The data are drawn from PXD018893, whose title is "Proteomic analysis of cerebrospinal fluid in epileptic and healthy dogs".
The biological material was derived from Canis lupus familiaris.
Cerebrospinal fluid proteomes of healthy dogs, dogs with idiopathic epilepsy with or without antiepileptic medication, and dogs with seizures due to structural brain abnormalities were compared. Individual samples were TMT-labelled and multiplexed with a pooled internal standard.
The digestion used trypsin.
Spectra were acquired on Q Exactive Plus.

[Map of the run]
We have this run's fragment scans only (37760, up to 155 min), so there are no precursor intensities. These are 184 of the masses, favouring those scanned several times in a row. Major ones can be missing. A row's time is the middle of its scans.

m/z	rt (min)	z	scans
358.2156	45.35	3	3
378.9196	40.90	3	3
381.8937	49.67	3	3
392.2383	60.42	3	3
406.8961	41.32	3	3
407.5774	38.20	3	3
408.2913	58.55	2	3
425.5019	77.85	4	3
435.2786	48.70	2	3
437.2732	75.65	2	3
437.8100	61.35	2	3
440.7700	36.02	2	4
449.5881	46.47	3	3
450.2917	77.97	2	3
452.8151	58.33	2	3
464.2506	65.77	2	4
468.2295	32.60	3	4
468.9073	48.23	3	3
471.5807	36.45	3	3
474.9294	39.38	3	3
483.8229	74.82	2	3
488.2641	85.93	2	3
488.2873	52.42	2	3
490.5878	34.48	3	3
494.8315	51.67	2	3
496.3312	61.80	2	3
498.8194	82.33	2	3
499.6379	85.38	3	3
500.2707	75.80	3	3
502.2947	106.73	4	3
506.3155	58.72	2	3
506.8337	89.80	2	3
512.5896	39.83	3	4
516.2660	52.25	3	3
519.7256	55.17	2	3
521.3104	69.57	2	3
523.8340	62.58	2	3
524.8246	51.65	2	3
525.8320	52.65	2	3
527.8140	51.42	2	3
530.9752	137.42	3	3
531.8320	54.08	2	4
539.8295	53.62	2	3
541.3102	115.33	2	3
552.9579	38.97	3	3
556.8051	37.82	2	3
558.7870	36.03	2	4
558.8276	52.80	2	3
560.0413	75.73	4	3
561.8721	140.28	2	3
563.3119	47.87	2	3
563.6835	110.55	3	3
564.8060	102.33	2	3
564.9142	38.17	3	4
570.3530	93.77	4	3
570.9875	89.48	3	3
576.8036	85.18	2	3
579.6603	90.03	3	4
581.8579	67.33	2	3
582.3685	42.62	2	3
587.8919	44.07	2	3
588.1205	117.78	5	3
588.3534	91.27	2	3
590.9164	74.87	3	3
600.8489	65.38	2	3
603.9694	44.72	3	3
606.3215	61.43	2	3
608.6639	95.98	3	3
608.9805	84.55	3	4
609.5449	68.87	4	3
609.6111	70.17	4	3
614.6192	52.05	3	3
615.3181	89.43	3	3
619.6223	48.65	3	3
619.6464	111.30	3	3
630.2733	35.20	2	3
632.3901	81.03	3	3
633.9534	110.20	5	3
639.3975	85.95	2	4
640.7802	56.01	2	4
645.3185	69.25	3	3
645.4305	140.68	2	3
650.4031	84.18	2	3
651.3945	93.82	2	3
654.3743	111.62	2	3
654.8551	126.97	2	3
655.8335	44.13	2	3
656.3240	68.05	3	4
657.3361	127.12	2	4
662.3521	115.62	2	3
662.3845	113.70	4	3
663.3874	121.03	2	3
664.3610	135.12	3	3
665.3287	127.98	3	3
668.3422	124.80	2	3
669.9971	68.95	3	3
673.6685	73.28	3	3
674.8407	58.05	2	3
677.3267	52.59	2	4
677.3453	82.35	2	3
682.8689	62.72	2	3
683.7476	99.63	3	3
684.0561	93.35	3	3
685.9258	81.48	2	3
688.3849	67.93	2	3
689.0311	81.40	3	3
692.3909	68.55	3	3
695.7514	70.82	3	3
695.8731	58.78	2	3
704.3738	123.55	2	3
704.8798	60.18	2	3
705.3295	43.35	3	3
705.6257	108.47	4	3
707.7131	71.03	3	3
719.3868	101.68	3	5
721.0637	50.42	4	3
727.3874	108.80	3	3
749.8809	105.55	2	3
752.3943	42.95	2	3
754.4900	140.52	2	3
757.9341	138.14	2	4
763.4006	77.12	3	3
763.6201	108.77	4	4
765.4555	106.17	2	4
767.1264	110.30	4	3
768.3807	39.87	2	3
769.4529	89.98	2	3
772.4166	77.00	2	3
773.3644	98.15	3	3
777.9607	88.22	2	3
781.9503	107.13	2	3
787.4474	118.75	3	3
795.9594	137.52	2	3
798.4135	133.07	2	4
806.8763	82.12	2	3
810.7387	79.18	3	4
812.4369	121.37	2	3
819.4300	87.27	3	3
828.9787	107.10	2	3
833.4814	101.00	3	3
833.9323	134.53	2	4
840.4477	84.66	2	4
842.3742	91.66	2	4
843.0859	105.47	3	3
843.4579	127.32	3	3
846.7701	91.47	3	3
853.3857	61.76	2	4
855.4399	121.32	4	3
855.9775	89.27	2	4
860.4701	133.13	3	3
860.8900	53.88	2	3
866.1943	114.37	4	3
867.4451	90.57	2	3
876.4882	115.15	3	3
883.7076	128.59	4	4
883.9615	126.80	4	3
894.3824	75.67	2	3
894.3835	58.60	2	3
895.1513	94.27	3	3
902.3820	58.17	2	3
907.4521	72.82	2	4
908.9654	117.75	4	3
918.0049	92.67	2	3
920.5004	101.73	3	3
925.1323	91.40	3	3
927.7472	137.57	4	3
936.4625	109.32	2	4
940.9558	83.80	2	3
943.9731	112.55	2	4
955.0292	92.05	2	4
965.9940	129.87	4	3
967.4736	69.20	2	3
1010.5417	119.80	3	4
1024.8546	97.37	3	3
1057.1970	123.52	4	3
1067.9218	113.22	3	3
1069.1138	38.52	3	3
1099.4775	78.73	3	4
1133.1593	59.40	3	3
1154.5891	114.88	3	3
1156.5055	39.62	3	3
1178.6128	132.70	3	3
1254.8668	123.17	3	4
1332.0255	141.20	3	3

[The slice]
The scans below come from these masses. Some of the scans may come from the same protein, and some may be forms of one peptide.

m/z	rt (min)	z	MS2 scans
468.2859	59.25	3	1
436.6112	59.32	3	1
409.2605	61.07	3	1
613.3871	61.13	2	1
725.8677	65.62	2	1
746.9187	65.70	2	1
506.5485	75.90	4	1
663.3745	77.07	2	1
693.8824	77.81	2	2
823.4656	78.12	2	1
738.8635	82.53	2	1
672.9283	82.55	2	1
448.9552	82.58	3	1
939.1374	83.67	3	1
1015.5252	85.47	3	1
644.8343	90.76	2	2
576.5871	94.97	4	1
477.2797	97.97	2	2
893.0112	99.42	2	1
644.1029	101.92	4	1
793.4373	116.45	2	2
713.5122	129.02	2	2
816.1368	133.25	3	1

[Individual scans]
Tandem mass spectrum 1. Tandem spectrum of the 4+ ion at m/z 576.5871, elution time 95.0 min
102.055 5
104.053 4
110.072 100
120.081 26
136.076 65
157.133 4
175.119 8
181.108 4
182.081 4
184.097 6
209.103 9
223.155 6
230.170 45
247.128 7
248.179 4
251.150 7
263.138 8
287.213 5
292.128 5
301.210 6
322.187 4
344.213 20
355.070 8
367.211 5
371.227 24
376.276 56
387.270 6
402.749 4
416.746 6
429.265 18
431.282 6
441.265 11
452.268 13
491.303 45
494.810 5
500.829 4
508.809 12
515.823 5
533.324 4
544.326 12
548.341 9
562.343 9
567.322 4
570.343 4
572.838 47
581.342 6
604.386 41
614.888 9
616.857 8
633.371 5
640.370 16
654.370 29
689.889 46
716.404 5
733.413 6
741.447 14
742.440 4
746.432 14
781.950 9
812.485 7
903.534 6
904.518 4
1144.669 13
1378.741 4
Ranked matches:
1. [TMT6plex]-RPYSVAIAGYALAHLDK[TMT6plex], probability 0.99
Matched peaks:
  376.276 y1+
  491.303 y2+
  604.386 y3+
  741.447 y4+
  371.227 y4++
  812.485 y5+
  733.413 b4+
  367.211 b4++
  416.746 b5++
  903.534 b6+
  452.268 b6++
  508.809 b7++
  544.326 b8++
  1144.669 b9+
  572.838 b9++
  654.370 b10++
  689.889 b11++
  746.432 b12++
  781.950 b13++
  567.322 b14+++
  181.108 internal-AH-CO
  209.103 internal-AH
  223.155 internal-HL-CO
  251.150 internal-HL
  292.128 internal-AGY
  322.187 internal-LAH
  110.072 Imm-H
  136.076 Imm-Y
  230.170 tag ion

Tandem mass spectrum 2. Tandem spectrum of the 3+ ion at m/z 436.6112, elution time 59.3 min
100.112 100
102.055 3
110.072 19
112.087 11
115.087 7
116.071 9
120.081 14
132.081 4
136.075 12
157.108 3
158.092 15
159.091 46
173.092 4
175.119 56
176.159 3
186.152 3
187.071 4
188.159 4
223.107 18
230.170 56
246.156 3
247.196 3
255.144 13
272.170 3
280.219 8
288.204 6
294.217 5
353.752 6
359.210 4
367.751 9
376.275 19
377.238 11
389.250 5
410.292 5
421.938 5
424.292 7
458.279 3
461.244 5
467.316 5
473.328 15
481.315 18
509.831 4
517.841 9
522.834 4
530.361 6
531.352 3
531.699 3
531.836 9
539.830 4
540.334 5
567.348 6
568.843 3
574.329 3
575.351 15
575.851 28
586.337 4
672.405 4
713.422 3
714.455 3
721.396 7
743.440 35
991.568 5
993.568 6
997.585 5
Ranked matches:
1. [TMT6plex]-K[TMT6plex]FLNTAR, probability 0.99
Matched peaks:
  175.119 y1+
  246.156 y2+
  461.244 y4+
  574.329 y5+
  721.396 y6+
  294.217 b1++
  367.751 b2++
  424.292 b3++
  481.315 b4++
  531.836 b5++
  567.348 b6++
  157.108 y1-H2O+
  158.092 y1-NH3+
  522.834 b5-H2O++
  112.087 Imm-R-NH3
  120.081 Imm-F
  230.170 tag ion

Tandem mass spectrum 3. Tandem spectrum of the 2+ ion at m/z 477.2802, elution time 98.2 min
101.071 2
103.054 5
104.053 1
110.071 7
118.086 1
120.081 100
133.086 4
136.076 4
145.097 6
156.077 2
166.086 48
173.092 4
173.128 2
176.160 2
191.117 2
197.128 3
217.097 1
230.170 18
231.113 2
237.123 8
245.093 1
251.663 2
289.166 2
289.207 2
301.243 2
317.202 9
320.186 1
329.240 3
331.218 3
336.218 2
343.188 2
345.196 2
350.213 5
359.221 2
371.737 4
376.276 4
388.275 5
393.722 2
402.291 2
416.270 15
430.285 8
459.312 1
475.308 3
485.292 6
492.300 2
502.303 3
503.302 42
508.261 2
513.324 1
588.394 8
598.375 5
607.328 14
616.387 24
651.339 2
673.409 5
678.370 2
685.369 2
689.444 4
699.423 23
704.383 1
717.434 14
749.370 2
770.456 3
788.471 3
Ranked matches:
1. [TMT6plex]-SVSLTAF, probability 0.99
Matched peaks:
  166.086 y1+
  237.123 y2+
  317.202 b1+
  416.270 b2+
  503.302 b3+
  616.387 b4+
  717.434 b5+
  788.471 b6+
  485.292 b3-H2O+
  598.375 b4-H2O+
  699.423 b5-H2O+
  770.456 b6-H2O+
  289.207 a1+
  388.275 a2+
  475.308 a3+
  588.394 a4+
  689.444 a5+
  145.097 internal-TA-CO
  173.092 internal-TA
  120.081 Imm-F
  230.170 tag ion

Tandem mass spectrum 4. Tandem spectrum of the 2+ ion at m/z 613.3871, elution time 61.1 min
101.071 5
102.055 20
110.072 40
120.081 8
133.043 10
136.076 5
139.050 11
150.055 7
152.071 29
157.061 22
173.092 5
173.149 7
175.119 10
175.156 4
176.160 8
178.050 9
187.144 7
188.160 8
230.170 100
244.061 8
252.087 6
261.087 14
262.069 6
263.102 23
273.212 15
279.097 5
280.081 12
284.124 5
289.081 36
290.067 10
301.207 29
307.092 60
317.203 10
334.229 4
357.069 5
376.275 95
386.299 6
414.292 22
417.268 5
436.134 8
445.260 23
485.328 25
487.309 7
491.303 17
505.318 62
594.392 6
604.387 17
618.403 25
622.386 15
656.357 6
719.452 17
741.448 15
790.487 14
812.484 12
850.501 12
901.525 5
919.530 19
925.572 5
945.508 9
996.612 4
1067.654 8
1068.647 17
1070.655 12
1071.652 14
Compared with scan 1, this peptide measures about 1077.56 Da lighter. The peaks in common include scan 1's y1+, y2+, y3+, y4+ and y5+.
Ranked matches:
1. [TMT6plex]-ALAHLDK[TMT6plex], probability 0.99
Matched peaks:
  376.275 y1+
  491.303 y2+
  604.387 y3+
  741.448 y4+
  812.484 y5+
  925.572 y6+
  301.207 b1+
  414.292 b2+
  485.328 b3+
  622.386 b4+
  850.501 b6+
  273.212 a1+
  386.299 a2+
  594.392 a4+
  110.072 Imm-H
  230.170 tag ion

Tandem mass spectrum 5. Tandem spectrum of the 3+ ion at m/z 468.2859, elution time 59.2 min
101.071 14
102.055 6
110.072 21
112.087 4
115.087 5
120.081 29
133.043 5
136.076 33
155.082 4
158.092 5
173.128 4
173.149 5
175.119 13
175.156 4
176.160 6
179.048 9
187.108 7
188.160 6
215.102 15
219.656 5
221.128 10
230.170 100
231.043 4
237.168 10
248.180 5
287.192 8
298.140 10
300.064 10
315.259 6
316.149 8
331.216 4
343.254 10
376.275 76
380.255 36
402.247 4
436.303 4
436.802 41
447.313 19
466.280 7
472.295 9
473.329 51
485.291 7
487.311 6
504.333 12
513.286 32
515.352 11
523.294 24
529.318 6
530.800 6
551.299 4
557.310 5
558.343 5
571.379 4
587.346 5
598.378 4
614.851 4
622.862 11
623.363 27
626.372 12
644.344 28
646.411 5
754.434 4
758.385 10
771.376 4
Ranked matches:
1. [TMT6plex]-LEGDNLRK[TMT6plex], probability 0.99
Matched peaks:
  376.275 y1+
  380.255 y4++
  466.280 y6++
  530.800 y7++
  343.254 b1+
  472.295 b2+
  529.318 b3+
  644.344 b4+
  758.385 b5+
  515.352 y2-NH3+
  315.259 a1+
  102.055 Imm-E
  112.087 Imm-R-NH3
  230.170 tag ion
Probably co-isolated: [TMT6plex]-GPELQAQAK[TMT6plex], 3+, precursor 467.28. Ions: y2+ 447.313, b3+ 513.286, b4+ 626.372, y4+ 646.411, b5+ 754.434

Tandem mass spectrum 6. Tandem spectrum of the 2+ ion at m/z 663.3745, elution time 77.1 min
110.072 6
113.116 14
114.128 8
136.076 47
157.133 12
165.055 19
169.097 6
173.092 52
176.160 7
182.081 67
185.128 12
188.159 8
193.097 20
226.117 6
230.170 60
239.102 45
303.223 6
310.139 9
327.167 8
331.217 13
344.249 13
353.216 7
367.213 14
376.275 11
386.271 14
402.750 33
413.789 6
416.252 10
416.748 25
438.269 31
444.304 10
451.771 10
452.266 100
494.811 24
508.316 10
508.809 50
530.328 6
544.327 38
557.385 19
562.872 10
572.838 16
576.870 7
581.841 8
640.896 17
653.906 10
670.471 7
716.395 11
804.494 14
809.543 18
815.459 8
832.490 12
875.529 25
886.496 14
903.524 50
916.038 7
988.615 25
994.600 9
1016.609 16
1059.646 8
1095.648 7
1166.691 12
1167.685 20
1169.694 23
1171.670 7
Against scan 1, the neutral mass is about 977.58 Da lighter. The peaks in common include scan 1's b5++, b6+, b6++, b7++, b8++ and b9++.
Ranked matches:
1. [TMT6plex]-RPYSVAIAGY, probability 0.99
Matched peaks:
  182.081 y1+
  239.102 y2+
  310.139 y3+
  386.271 b1+
  832.490 b5+
  416.748 b5++
  903.524 b6+
  452.266 b6++
  1016.609 b7+
  508.809 b7++
  544.327 b8++
  572.838 b9++
  716.395 b4-NH3+
  815.459 b5-NH3+
  886.496 b6-NH3+
  804.494 a5+
  875.529 a6+
  988.615 a7+
  157.133 internal-AI-CO
  185.128 internal-AI
  136.076 Imm-Y
  230.170 tag ion

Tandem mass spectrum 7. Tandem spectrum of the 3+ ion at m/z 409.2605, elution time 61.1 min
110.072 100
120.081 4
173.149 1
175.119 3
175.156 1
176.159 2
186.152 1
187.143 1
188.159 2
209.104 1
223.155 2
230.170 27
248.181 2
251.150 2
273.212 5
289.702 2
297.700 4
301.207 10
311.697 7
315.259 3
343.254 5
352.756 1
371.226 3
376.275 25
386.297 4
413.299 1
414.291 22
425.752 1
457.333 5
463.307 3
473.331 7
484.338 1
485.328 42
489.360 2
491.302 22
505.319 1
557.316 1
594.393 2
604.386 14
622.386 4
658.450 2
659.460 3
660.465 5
Same neutral mass as scan 4, in a different charge state and at about the same time. Recurring here: that scan's b1+, b2+, b3+, b4+, y1+, y2+ and y3+.
Ranked matches:
1. [TMT6plex]-ALAHLDK[TMT6plex], probability 0.99
Matched peaks:
  376.275 y1+
  491.302 y2+
  604.386 y3+
  371.226 y4++
  301.207 b1+
  414.291 b2+
  485.328 b3+
  622.386 b4+
  311.697 b4++
  425.752 b6++
  273.212 a1+
  386.297 a2+
  457.333 a3+
  594.393 a4+
  209.104 internal-AH
  223.155 internal-HL-CO
  251.150 internal-HL
  110.072 Imm-H
  230.170 tag ion

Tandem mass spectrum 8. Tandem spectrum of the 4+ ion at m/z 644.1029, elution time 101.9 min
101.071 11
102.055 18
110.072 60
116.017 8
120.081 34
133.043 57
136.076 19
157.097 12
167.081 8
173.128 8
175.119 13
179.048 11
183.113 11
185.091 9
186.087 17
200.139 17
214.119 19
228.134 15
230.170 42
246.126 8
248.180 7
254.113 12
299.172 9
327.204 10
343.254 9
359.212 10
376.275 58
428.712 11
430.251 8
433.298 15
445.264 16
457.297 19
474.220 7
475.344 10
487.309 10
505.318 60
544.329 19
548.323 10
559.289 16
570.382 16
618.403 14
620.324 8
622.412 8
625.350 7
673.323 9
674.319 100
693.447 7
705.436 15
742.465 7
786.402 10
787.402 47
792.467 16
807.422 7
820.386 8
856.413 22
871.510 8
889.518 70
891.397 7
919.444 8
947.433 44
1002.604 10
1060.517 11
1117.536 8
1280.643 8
Ranked matches:
1. [TMT6plex]-EAEDIC[Carbamidomethyl]IGQVNILPSSIEK[TMT6plex], probability 0.99
Matched peaks:
  376.275 y1+
  505.318 y2+
  618.403 y3+
  705.436 y4+
  792.467 y5+
  889.518 y6+
  445.264 y6++
  1002.604 y7+
  359.212 b1+
  430.251 b2+
  559.289 b3+
  674.319 b4+
  787.402 b5+
  947.433 b6+
  1060.517 b7+
  1117.536 b8+
  487.309 y2-H2O+
  871.510 y6-H2O+
  919.444 a6+
  157.097 internal-PS-CO
  167.081 internal-PS-H2O
  185.091 internal-PS
  186.087 internal-GQ
  200.139 internal-QV-CO
  214.119 internal-VN
  228.134 internal-QV
  299.172 internal-IGQ
  327.204 internal-VNI
  101.071 Imm-Q
  102.055 Imm-E
  133.043 Imm-C(cam)
  230.170 tag ion

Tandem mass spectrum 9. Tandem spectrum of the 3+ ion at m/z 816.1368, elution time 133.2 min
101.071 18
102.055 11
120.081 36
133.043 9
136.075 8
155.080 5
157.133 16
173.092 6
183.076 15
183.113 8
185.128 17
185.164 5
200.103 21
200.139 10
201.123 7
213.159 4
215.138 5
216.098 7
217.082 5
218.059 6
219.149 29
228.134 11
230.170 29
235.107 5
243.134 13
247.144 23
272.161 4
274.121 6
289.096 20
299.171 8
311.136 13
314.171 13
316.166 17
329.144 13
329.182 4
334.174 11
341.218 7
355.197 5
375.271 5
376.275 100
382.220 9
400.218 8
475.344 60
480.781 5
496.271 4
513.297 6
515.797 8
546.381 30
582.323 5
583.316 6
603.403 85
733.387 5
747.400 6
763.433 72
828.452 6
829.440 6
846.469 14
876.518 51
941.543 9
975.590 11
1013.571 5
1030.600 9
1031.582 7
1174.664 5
Ranked matches:
1. VFSLATNLIAIEAQVLC[Carbamidomethyl]GAVK[TMT6plex], probability 0.99
Matched peaks:
  376.275 y1+
  475.344 y2+
  546.381 y3+
  603.403 y4+
  763.433 y5+
  382.220 y5++
  876.518 y6+
  975.590 y7+
  247.144 b2+
  334.174 b3+
  733.387 b7+
  846.469 b8+
  1030.600 b10+
  316.166 b3-H2O+
  828.452 b8-H2O+
  829.440 b8-NH3+
  941.543 b9-H2O+
  1013.571 b10-NH3+
  219.149 a2+
  155.080 internal-AT-H2O
  157.133 internal-LA-CO
  173.092 internal-AT
  183.113 internal-SL-H2O
  185.128 internal-LA
  185.164 internal-VL-CO
  200.103 internal-AQ
  200.139 internal-NL-CO
  201.123 internal-SL
  213.159 internal-VL
  215.138 internal-IE-CO
  216.098 internal-TN
  218.059 internal-C[Carbamidomethyl]G
  228.134 internal-NL
  235.107 internal-FS
  243.134 internal-IE
  272.161 internal-SLA
  274.121 internal-LC[Carbamidomethyl]
  289.096 internal-C[Carbamidomethyl]GA
  299.171 internal-AQV
  311.136 internal-EAQ-H2O
  314.171 internal-AIE
  329.144 internal-EAQ
  329.182 internal-TNL
  341.218 internal-NLI
  400.218 internal-LATN
  101.071 Imm-Q
  102.055 Imm-E
  120.081 Imm-F
  133.043 Imm-C(cam)
  230.170 tag ion

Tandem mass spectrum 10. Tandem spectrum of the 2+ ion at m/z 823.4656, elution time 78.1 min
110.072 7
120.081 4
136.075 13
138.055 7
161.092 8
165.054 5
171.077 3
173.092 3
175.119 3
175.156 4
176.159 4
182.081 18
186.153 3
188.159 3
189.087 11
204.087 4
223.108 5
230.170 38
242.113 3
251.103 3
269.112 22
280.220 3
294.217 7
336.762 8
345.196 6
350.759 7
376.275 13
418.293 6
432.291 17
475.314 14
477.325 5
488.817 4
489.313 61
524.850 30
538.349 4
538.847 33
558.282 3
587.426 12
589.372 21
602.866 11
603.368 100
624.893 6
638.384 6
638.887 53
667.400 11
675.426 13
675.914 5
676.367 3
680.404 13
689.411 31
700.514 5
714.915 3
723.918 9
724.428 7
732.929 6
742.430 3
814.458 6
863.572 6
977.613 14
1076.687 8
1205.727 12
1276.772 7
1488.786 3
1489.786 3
Ranked matches:
1. [TMT6plex]-K[TMT6plex]LYNVEATSY, probability 0.99
Matched peaks:
  182.081 y1+
  269.112 y2+
  587.426 b1+
  700.514 b2+
  863.572 b3+
  977.613 b4+
  1076.687 b5+
  538.847 b5++
  1205.727 b6+
  603.368 b6++
  1276.772 b7+
  638.887 b7++
  689.411 b8++
  732.929 b9++
  251.103 y2-H2O+
  680.404 b8-H2O++
  723.918 b9-H2O++
  814.458 p-H2O++
  161.092 internal-TS-CO
  171.077 internal-TS-H2O
  173.092 internal-AT
  189.087 internal-TS
  136.075 Imm-Y
  230.170 tag ion

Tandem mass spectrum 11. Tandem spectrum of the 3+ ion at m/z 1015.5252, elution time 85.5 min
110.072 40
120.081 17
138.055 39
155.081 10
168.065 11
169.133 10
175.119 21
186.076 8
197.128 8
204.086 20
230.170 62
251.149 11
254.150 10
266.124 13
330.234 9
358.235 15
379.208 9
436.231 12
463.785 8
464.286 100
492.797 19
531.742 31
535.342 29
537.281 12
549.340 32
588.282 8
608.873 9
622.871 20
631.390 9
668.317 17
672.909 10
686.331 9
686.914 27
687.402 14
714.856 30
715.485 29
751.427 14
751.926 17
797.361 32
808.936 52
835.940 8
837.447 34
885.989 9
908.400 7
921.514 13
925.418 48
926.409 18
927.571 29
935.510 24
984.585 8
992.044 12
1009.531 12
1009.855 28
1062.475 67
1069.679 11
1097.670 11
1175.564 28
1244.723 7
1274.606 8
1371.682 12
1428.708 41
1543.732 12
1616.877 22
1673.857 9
Ranked matches:
1. [TMT6plex]-QK[TMT6plex]PDGIFQEDGPVIHQEMTGGFR, probability 0.99
Matched peaks:
  175.119 y1+
  379.208 y3+
  436.231 y4+
  537.281 y5+
  668.317 y6+
  797.361 y7+
  925.418 y8+
  1062.475 y9+
  531.742 y9++
  1175.564 y10+
  588.282 y10++
  1371.682 y12+
  1428.708 y13+
  714.856 y13++
  1543.732 y14+
  715.485 b2+
  927.571 b4+
  464.286 b4++
  984.585 b5+
  492.797 b5++
  1097.670 b6+
  549.340 b6++
  1244.723 b7+
  622.871 b7++
  751.427 b9++
  1616.877 b10+
  808.936 b10++
  837.447 b11++
  935.510 b13++
  992.044 b14++
  908.400 y8-NH3+
  330.234 a1+
  1069.679 a6+
  1009.531 p-H2O+++
  1009.855 p-NH3+++
  155.081 internal-GP
  169.133 internal-PV-CO
  197.128 internal-PV
  251.149 internal-IH
  254.150 internal-GPV
  266.124 internal-HQ
  110.072 Imm-H
  120.081 Imm-F
  230.170 tag ion
  751.926 b9++ isotope

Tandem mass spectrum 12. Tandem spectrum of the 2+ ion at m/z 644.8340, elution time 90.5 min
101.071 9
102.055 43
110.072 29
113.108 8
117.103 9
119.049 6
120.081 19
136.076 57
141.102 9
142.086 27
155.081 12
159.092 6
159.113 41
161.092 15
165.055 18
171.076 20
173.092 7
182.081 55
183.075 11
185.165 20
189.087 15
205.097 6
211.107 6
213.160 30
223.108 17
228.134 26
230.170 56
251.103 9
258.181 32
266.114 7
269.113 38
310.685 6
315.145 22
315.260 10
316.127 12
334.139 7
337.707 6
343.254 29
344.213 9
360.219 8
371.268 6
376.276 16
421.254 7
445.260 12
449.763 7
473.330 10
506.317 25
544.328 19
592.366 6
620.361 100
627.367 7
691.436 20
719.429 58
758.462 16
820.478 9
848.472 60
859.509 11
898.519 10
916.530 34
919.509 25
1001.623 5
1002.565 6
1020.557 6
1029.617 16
Compared with scan 10, this peptide measures about 357.26 Da lighter. The peaks in common include that scan's y1+ and y2+. Moved by the same mass: scan 10's b2+ to 343.254 (b1+ here), b3+ to 506.317 (b2+ here), b4+ to 620.361 (b3+ here), b5+ to 719.429 (b4+ here), b6+ to 848.472 (b5+ here).
Ranked matches:
1. [TMT6plex]-LYNVEATSY, probability 0.99
Matched peaks:
  182.081 y1+
  269.113 y2+
  343.254 b1+
  506.317 b2+
  620.361 b3+
  719.429 b4+
  848.472 b5+
  919.509 b6+
  1020.557 b7+
  251.103 y2-H2O+
  315.260 a1+
  592.366 a3+
  691.436 a4+
  820.478 a5+
  102.055 Imm-E
  136.076 Imm-Y
  230.170 tag ion

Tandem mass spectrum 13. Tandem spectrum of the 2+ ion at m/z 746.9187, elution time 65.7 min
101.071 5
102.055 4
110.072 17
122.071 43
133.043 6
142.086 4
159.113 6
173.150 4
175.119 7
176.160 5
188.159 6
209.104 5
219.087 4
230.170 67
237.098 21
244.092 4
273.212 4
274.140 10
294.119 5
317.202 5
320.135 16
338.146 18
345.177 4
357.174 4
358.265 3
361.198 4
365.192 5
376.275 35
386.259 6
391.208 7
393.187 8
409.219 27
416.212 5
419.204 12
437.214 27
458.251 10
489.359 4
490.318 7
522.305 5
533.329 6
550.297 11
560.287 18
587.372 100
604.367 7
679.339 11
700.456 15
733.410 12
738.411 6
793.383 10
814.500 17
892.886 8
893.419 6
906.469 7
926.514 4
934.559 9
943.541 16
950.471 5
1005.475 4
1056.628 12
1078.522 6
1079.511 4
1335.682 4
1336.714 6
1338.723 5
Ranked matches:
1. [TMT6plex]-FLNTARDRNR as its M+1 isotope, probability 0.30
2. anything else, probability 0.70
Matched peaks:
  175.119 y1+
  560.287 y4+
  490.318 b2+
  604.367 b3+
  230.170 tag ion

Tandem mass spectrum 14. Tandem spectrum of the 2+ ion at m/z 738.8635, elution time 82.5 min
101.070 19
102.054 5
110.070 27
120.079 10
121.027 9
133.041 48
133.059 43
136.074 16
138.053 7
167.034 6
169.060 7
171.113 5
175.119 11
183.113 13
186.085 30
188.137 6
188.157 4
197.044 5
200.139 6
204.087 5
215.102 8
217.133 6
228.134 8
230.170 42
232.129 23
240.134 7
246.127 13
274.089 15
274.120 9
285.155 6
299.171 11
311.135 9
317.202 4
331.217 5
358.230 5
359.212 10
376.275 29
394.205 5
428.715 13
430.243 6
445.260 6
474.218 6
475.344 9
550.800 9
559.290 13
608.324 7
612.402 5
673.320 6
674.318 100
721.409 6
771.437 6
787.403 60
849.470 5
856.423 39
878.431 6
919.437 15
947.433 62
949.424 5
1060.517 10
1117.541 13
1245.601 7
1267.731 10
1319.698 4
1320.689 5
Compared with scan 8, the neutral mass is about 1096.67 Da lighter. The peaks in common include scan 8's b1+, b2+, b3+, b4+, b5+, b6+, b7+ and b8+.
Ranked matches:
1. [TMT6plex]-EAEDIC[Carbamidomethyl]IGQVN, probability 0.99
Matched peaks:
  133.059 y1+
  232.129 y2+
  359.212 b1+
  430.243 b2+
  559.290 b3+
  674.318 b4+
  787.403 b5+
  947.433 b6+
  1060.517 b7+
  1117.541 b8+
  1245.601 b9+
  215.102 y2-NH3+
  331.217 a1+
  919.437 a6+
  285.155 internal-GQV
  299.171 internal-IGQ
  101.070 Imm-Q
  102.054 Imm-E
  230.170 tag ion

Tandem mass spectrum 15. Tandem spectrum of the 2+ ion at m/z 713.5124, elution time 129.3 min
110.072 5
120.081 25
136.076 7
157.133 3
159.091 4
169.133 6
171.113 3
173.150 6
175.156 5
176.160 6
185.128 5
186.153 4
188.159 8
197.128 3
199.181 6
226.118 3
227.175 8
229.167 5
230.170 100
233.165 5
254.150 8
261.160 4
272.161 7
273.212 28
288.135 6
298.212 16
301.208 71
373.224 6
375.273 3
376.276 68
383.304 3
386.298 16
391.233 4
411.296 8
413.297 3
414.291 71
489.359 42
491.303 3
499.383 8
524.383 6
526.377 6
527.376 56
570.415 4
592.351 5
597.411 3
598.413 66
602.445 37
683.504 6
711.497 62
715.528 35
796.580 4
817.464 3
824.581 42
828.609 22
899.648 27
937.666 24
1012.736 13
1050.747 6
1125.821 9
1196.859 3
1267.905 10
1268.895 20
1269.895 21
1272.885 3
Ranked matches:
1. [TMT6plex]-ALLALLLLK[TMT6plex], probability 0.99
Matched peaks:
  376.276 y1+
  489.359 y2+
  602.445 y3+
  715.528 y4+
  828.609 y5+
  899.648 y6+
  1012.736 y7+
  1125.821 y8+
  301.208 b1+
  414.291 b2+
  527.376 b3+
  598.413 b4+
  711.497 b5+
  824.581 b6+
  937.666 b7+
  1050.747 b8+
  273.212 a1+
  386.298 a2+
  499.383 a3+
  570.415 a4+
  683.504 a5+
  796.580 a6+
  157.133 internal-LA-CO
  185.128 internal-LA
  199.181 internal-LL-CO
  227.175 internal-LL
  298.212 internal-LLA
  411.296 internal-LLAL
  230.170 tag ion

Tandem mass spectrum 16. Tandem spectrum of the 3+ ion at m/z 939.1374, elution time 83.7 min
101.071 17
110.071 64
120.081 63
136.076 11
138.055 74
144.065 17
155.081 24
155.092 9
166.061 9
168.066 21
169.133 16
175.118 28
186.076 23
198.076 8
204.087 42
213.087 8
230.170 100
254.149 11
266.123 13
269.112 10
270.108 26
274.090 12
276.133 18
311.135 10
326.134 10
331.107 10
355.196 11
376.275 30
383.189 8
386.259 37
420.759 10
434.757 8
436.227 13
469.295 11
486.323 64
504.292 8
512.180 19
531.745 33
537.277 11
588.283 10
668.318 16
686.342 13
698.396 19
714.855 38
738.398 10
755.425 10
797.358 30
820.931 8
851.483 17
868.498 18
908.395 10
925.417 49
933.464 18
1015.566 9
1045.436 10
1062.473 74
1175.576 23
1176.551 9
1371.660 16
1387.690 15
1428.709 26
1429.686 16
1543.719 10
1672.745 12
Compared with scan 11, the neutral mass is about 229.16 Da lighter. The peaks in common include that scan's y9+, y9++, y10+, y10++, y12+, y13+, y13++ and y14+. Moved by the same mass, divided by the ion's charge: scan 11's b2+ to 486.323, b4+ to 698.396, b5+ to 755.425, b6+ to 868.498, b6++ to 434.757.
Ranked matches:
1. QK[TMT6plex]PDGIFQEDGPVIHQEMTGGFR, probability 0.99
Matched peaks:
  175.118 y1+
  436.227 y4+
  537.277 y5+
  668.318 y6+
  797.358 y7+
  925.417 y8+
  1062.473 y9+
  531.745 y9++
  1175.576 y10+
  588.283 y10++
  1371.660 y12+
  686.342 y12++
  1428.709 y13+
  714.855 y13++
  1543.719 y14+
  1672.745 y15+
  486.323 b2+
  698.396 b4+
  755.425 b5+
  868.498 b6+
  434.757 b6++
  1015.566 b7+
  1387.690 b10+
  820.931 b13++
  908.395 y8-NH3+
  1045.436 y9-NH3+
  469.295 b2-NH3+
  738.398 b5-NH3+
  851.483 b6-NH3+
  101.071 a1+
  933.464 p-NH3+++
  155.081 internal-GP
  213.087 internal-PD
  254.149 internal-GPV
  266.123 internal-HQ
  270.108 internal-PDG
  276.133 internal-FQ
  383.189 internal-PDGI
  110.071 Imm-H
  120.081 Imm-F
  230.170 tag ion

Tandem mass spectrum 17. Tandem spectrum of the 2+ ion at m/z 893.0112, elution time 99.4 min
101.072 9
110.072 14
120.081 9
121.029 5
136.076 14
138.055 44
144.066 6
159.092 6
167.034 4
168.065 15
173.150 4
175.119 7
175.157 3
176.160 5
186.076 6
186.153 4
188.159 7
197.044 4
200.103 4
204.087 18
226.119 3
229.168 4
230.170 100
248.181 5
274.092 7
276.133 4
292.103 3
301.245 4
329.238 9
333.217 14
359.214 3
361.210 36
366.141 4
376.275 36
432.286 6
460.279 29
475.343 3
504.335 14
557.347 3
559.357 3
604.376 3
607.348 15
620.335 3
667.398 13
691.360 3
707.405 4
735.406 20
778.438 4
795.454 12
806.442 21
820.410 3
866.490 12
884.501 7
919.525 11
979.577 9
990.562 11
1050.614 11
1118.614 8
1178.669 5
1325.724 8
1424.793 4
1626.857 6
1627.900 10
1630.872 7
Ranked matches:
1. [TMT6plex]-MVFQALAQYQK[TMT6plex], probability 0.99
Matched peaks:
  376.275 y1+
  504.335 y2+
  667.398 y3+
  795.454 y4+
  866.490 y5+
  979.577 y6+
  1050.614 y7+
  1178.669 y8+
  1424.793 y10+
  361.210 b1+
  460.279 b2+
  607.348 b3+
  735.406 b4+
  806.442 b5+
  919.525 b6+
  990.562 b7+
  1118.614 b8+
  333.217 a1+
  432.286 a2+
  707.405 a4+
  884.501 p-NH3++
  200.103 internal-QA
  276.133 internal-FQ
  101.072 Imm-Q
  120.081 Imm-F
  136.076 Imm-Y
  230.170 tag ion

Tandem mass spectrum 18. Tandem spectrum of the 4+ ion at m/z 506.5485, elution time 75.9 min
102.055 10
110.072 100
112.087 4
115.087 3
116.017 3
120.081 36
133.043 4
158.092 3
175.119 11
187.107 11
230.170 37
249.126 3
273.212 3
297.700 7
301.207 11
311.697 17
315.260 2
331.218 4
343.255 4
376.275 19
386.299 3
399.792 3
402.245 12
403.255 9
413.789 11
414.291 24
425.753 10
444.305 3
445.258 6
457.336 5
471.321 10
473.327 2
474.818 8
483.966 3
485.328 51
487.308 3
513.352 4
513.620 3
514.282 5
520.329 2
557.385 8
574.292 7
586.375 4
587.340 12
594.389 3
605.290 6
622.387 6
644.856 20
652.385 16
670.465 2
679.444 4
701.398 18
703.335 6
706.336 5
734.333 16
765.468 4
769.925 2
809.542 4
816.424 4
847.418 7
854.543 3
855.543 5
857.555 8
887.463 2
Compared with scan 7, the neutral mass is about 797.41 Da heavier. Shared peaks include that scan's b1+, b2+, b3+, b4+, b4++ and b6++. Moved by the same mass, divided by the ion's charge: that scan's y4++ to 769.925 (y11++ here).
Ranked matches:
1. [TMT6plex]-ALAHLDK[TMT6plex]LEGDNLR, probability 0.99
Matched peaks:
  175.119 y1+
  402.245 y3+
  574.292 y5+
  703.335 y6+
  816.424 y7+
  587.340 y8++
  644.856 y9++
  701.398 y10++
  769.925 y11++
  513.620 y11+++
  301.207 b1+
  414.291 b2+
  485.328 b3+
  622.387 b4+
  311.697 b4++
  425.753 b6++
  403.255 b7+++
  483.966 b9+++
  158.092 y1-NH3+
  273.212 a1+
  386.299 a2+
  457.336 a3+
  594.389 a4+
  586.375 internal-LDK[TMT6plex]
  102.055 Imm-E
  110.072 Imm-H
  112.087 Imm-R-NH3
  230.170 tag ion

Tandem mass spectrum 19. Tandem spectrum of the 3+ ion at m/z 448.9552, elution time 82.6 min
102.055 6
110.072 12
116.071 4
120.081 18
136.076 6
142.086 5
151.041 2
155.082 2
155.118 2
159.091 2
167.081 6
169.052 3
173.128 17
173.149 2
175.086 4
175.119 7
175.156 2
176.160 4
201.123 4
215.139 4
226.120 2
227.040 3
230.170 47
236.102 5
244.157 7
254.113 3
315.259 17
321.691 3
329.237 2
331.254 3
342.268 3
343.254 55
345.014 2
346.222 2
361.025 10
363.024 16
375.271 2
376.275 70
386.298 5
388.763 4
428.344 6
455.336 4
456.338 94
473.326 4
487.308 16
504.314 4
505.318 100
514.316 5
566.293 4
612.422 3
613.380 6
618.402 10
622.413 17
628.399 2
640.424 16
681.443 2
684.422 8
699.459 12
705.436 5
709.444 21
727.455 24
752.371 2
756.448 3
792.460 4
Against scan 8, this peptide measures about 1228.54 Da lighter. Shared peaks include scan 8's y1+, y2+, y3+, y4+ and y5+.
Ranked matches:
1. [TMT6plex]-ILPSSIEK[TMT6plex], probability 0.99
Matched peaks:
  376.275 y1+
  505.318 y2+
  618.402 y3+
  705.436 y4+
  792.460 y5+
  343.254 b1+
  456.338 b2+
  640.424 b4+
  727.455 b5+
  487.308 y2-H2O+
  244.157 y2-H2O++
  622.413 b4-H2O+
  709.444 b5-H2O+
  315.259 a1+
  428.344 a2+
  699.459 a5+
  173.128 internal-SI-CO
  201.123 internal-SI
  102.055 Imm-E
  230.170 tag ion

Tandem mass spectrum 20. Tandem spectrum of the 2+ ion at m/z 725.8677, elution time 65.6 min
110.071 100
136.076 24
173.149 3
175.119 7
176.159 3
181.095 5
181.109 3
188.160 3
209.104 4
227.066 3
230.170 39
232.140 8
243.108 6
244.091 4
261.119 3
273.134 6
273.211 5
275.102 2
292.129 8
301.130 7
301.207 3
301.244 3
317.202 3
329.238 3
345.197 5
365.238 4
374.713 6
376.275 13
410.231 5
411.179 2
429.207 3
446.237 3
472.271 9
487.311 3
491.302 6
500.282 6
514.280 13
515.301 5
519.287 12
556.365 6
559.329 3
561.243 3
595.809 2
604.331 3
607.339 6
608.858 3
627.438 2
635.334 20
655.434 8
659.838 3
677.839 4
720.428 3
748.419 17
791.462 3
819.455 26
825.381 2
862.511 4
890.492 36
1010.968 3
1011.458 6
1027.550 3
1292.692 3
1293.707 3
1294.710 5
Ranked matches:
1. [TMT6plex]-AGNYLAAHYQN, probability 0.99
Matched peaks:
  261.119 y2+
  561.243 y4+
  301.207 b1+
  472.271 b3+
  635.334 b4+
  748.419 b5+
  819.455 b6+
  890.492 b7+
  1027.550 b8+
  514.280 b8++
  595.809 b9++
  659.838 b10++
  243.108 y2-H2O+
  244.091 y2-NH3+
  273.211 a1+
  607.339 a4+
  720.428 a5+
  791.462 a6+
  181.109 internal-AH-CO
  209.104 internal-AH
  273.134 internal-HY-CO
  292.129 internal-YQ
  301.130 internal-HY
  110.071 Imm-H
  136.076 Imm-Y
  230.170 tag ion

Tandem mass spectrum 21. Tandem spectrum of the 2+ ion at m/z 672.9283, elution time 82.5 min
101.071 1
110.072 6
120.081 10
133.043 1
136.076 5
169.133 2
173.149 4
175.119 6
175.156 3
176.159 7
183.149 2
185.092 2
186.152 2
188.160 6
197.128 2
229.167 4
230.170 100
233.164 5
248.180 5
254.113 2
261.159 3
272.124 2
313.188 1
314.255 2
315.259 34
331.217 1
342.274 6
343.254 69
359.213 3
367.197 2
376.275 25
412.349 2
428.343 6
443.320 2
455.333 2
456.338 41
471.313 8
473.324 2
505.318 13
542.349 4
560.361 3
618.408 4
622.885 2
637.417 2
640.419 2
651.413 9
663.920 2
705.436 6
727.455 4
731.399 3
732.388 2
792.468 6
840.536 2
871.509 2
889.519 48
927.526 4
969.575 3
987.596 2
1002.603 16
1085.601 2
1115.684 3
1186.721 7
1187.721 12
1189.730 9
Same neutral mass as scan 19, at another charge and at about the same time. Recurring here: scan 19's b2+, b4+, b5+, y1+, y2+, y3+, y4+ and y5+.
Ranked matches:
1. [TMT6plex]-ILPSSIEK[TMT6plex], probability 0.99
Matched peaks:
  376.275 y1+
  505.318 y2+
  618.408 y3+
  705.436 y4+
  792.468 y5+
  889.519 y6+
  1002.603 y7+
  343.254 b1+
  456.338 b2+
  640.419 b4+
  727.455 b5+
  840.536 b6+
  969.575 b7+
  871.509 y6-H2O+
  315.259 a1+
  428.343 a2+
  663.920 p-H2O++
  185.092 internal-PS
  254.113 internal-PSS-H2O
  272.124 internal-PSS
  230.170 tag ion

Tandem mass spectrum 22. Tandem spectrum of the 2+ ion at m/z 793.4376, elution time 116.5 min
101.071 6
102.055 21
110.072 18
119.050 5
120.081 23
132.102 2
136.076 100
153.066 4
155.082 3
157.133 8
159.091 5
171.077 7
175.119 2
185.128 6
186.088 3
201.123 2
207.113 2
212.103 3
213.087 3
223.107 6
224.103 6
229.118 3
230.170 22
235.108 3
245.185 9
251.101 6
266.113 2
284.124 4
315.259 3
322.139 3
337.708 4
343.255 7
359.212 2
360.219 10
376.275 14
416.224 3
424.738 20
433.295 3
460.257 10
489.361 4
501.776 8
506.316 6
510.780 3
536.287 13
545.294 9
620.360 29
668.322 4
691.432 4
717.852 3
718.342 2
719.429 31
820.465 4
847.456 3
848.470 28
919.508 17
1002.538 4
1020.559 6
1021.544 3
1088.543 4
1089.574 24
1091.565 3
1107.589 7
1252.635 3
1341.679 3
Compared with scan 12, this peptide measures about 297.21 Da heavier. Shared peaks include that scan's b1+, b2+, b3+, b4+, b5+, b6+ and b7+.
Ranked matches:
1. [TMT6plex]-LYNVEATSYALL, probability 0.99
Matched peaks:
  132.102 y1+
  245.185 y2+
  343.255 b1+
  506.316 b2+
  620.360 b3+
  719.429 b4+
  848.470 b5+
  919.508 b6+
  1020.559 b7+
  1107.589 b8+
  1341.679 b10+
  1002.538 b7-H2O+
  1089.574 b8-H2O+
  1252.635 b9-H2O+
  315.259 a1+
  691.432 a4+
  157.133 internal-AL-CO
  185.128 internal-AL
  201.123 internal-VE-CO
  207.113 internal-YA-CO
  223.107 internal-SY-CO
  229.118 internal-VE
  235.108 internal-YA
  251.101 internal-SY
  322.139 internal-SYA
  102.055 Imm-E
  136.076 Imm-Y
  230.170 tag ion

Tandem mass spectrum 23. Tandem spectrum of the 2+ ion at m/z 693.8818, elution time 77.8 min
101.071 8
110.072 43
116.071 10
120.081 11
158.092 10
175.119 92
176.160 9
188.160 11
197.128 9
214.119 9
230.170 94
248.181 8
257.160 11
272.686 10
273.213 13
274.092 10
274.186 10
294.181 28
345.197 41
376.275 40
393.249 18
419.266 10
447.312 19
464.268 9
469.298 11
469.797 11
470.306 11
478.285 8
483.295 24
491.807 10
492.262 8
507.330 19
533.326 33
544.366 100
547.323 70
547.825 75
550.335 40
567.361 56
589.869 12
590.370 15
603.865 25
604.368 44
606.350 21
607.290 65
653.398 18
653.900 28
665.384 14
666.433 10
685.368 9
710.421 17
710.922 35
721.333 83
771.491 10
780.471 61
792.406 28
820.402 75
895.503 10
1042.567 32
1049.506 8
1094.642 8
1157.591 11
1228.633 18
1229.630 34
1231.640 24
Ranked matches:
1. [TMT6plex]-DFDNVPPVVR, probability 0.99
Matched peaks:
  175.119 y1+
  274.186 y2+
  470.306 y4+
  567.361 y5+
  666.433 y6+
  780.471 y7+
  895.503 y8+
  1042.567 y9+
  345.197 b1+
  492.262 b2+
  607.290 b3+
  721.333 b4+
  820.402 b5+
  158.092 y1-NH3+
  257.160 y2-NH3+
  550.335 y5-NH3+
  464.268 a2+
  792.406 a5+
  685.368 p-NH3++
  294.181 internal-VPP
  393.249 internal-VPPV
  120.081 Imm-F
  230.170 tag ion

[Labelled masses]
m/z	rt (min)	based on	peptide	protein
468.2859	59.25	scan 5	[TMT6plex]-LEGDNLRK[TMT6plex]	Complement C3 (A0A8C0NYP3)
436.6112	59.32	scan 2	[TMT6plex]-K[TMT6plex]FLNTAR	Complement C3 (A0A8C0NYP3)
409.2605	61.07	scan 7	[TMT6plex]-ALAHLDK[TMT6plex]	Complement C3 (A0A8C0NYP3)
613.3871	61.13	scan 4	[TMT6plex]-ALAHLDK[TMT6plex]	Complement C3 (A0A8C0NYP3)
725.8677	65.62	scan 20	[TMT6plex]-AGNYLAAHYQN	Complement C3 (A0A8C0NYP3)
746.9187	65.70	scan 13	[TMT6plex]-FLNTARDRNR as its M+1 isotope (only a guess)	Complement C3 (A0A8C0NYP3), if the peptide is right
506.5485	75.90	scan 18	[TMT6plex]-ALAHLDK[TMT6plex]LEGDNLR	Complement C3 (A0A8C0NYP3)
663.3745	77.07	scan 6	[TMT6plex]-RPYSVAIAGY	Complement C3 (A0A8C0NYP3)
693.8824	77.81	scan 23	[TMT6plex]-DFDNVPPVVR	Complement C3 (A0A8C0NYP3)
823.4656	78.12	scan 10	[TMT6plex]-K[TMT6plex]LYNVEATSY	Complement C3 (A0A8C0NYP3)
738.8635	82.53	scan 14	[TMT6plex]-EAEDIC[Carbamidomethyl]IGQVN	Complement C3 (A0A8C0NYP3)
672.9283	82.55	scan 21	[TMT6plex]-ILPSSIEK[TMT6plex]	Complement C3 (A0A8C0NYP3)
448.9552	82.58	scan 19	[TMT6plex]-ILPSSIEK[TMT6plex]	Complement C3 (A0A8C0NYP3)
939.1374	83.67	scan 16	QK[TMT6plex]PDGIFQEDGPVIHQEMTGGFR	Complement C3 (A0A8C0NYP3)
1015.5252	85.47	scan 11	[TMT6plex]-QK[TMT6plex]PDGIFQEDGPVIHQEMTGGFR	Complement C3 (A0A8C0NYP3)
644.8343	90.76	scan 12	[TMT6plex]-LYNVEATSY	Complement C3 (A0A8C0NYP3)
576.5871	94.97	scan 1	[TMT6plex]-RPYSVAIAGYALAHLDK[TMT6plex]	Complement C3 (A0A8C0NYP3)
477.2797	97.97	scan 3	[TMT6plex]-SVSLTAF	Complement C3 (A0A8C0NYP3)
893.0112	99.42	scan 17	[TMT6plex]-MVFQALAQYQK[TMT6plex]	Complement C3 (A0A8C0NYP3)
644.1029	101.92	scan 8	[TMT6plex]-EAEDIC[Carbamidomethyl]IGQVNILPSSIEK[TMT6plex]	Complement C3 (A0A8C0NYP3)
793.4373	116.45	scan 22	[TMT6plex]-LYNVEATSYALL	Complement C3 (A0A8C0NYP3)
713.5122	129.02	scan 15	[TMT6plex]-ALLALLLLK[TMT6plex]	Complement C3 (A0A8C0NYP3)
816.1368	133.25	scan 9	VFSLATNLIAIEAQVLC[Carbamidomethyl]GAVK[TMT6plex]	Complement C3 (A0A8C0NYP3)

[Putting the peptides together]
- Scans 1, 2, 3, 4, 5, 6, 7, 8, 9, 10, 11, 12, 14, 15, 16, 17, 18, 19, 20, 21, 22 and 23: 19 peptides of Complement C3 (C3, A0A8C0NYP3). These scans cover residues 1135-1155, 1162-1184, 1190-1196, 1203-1232, 1235-1265, 1276-1304 and 1324-1334 of its 1713 residues. Scan 13 may belong here too.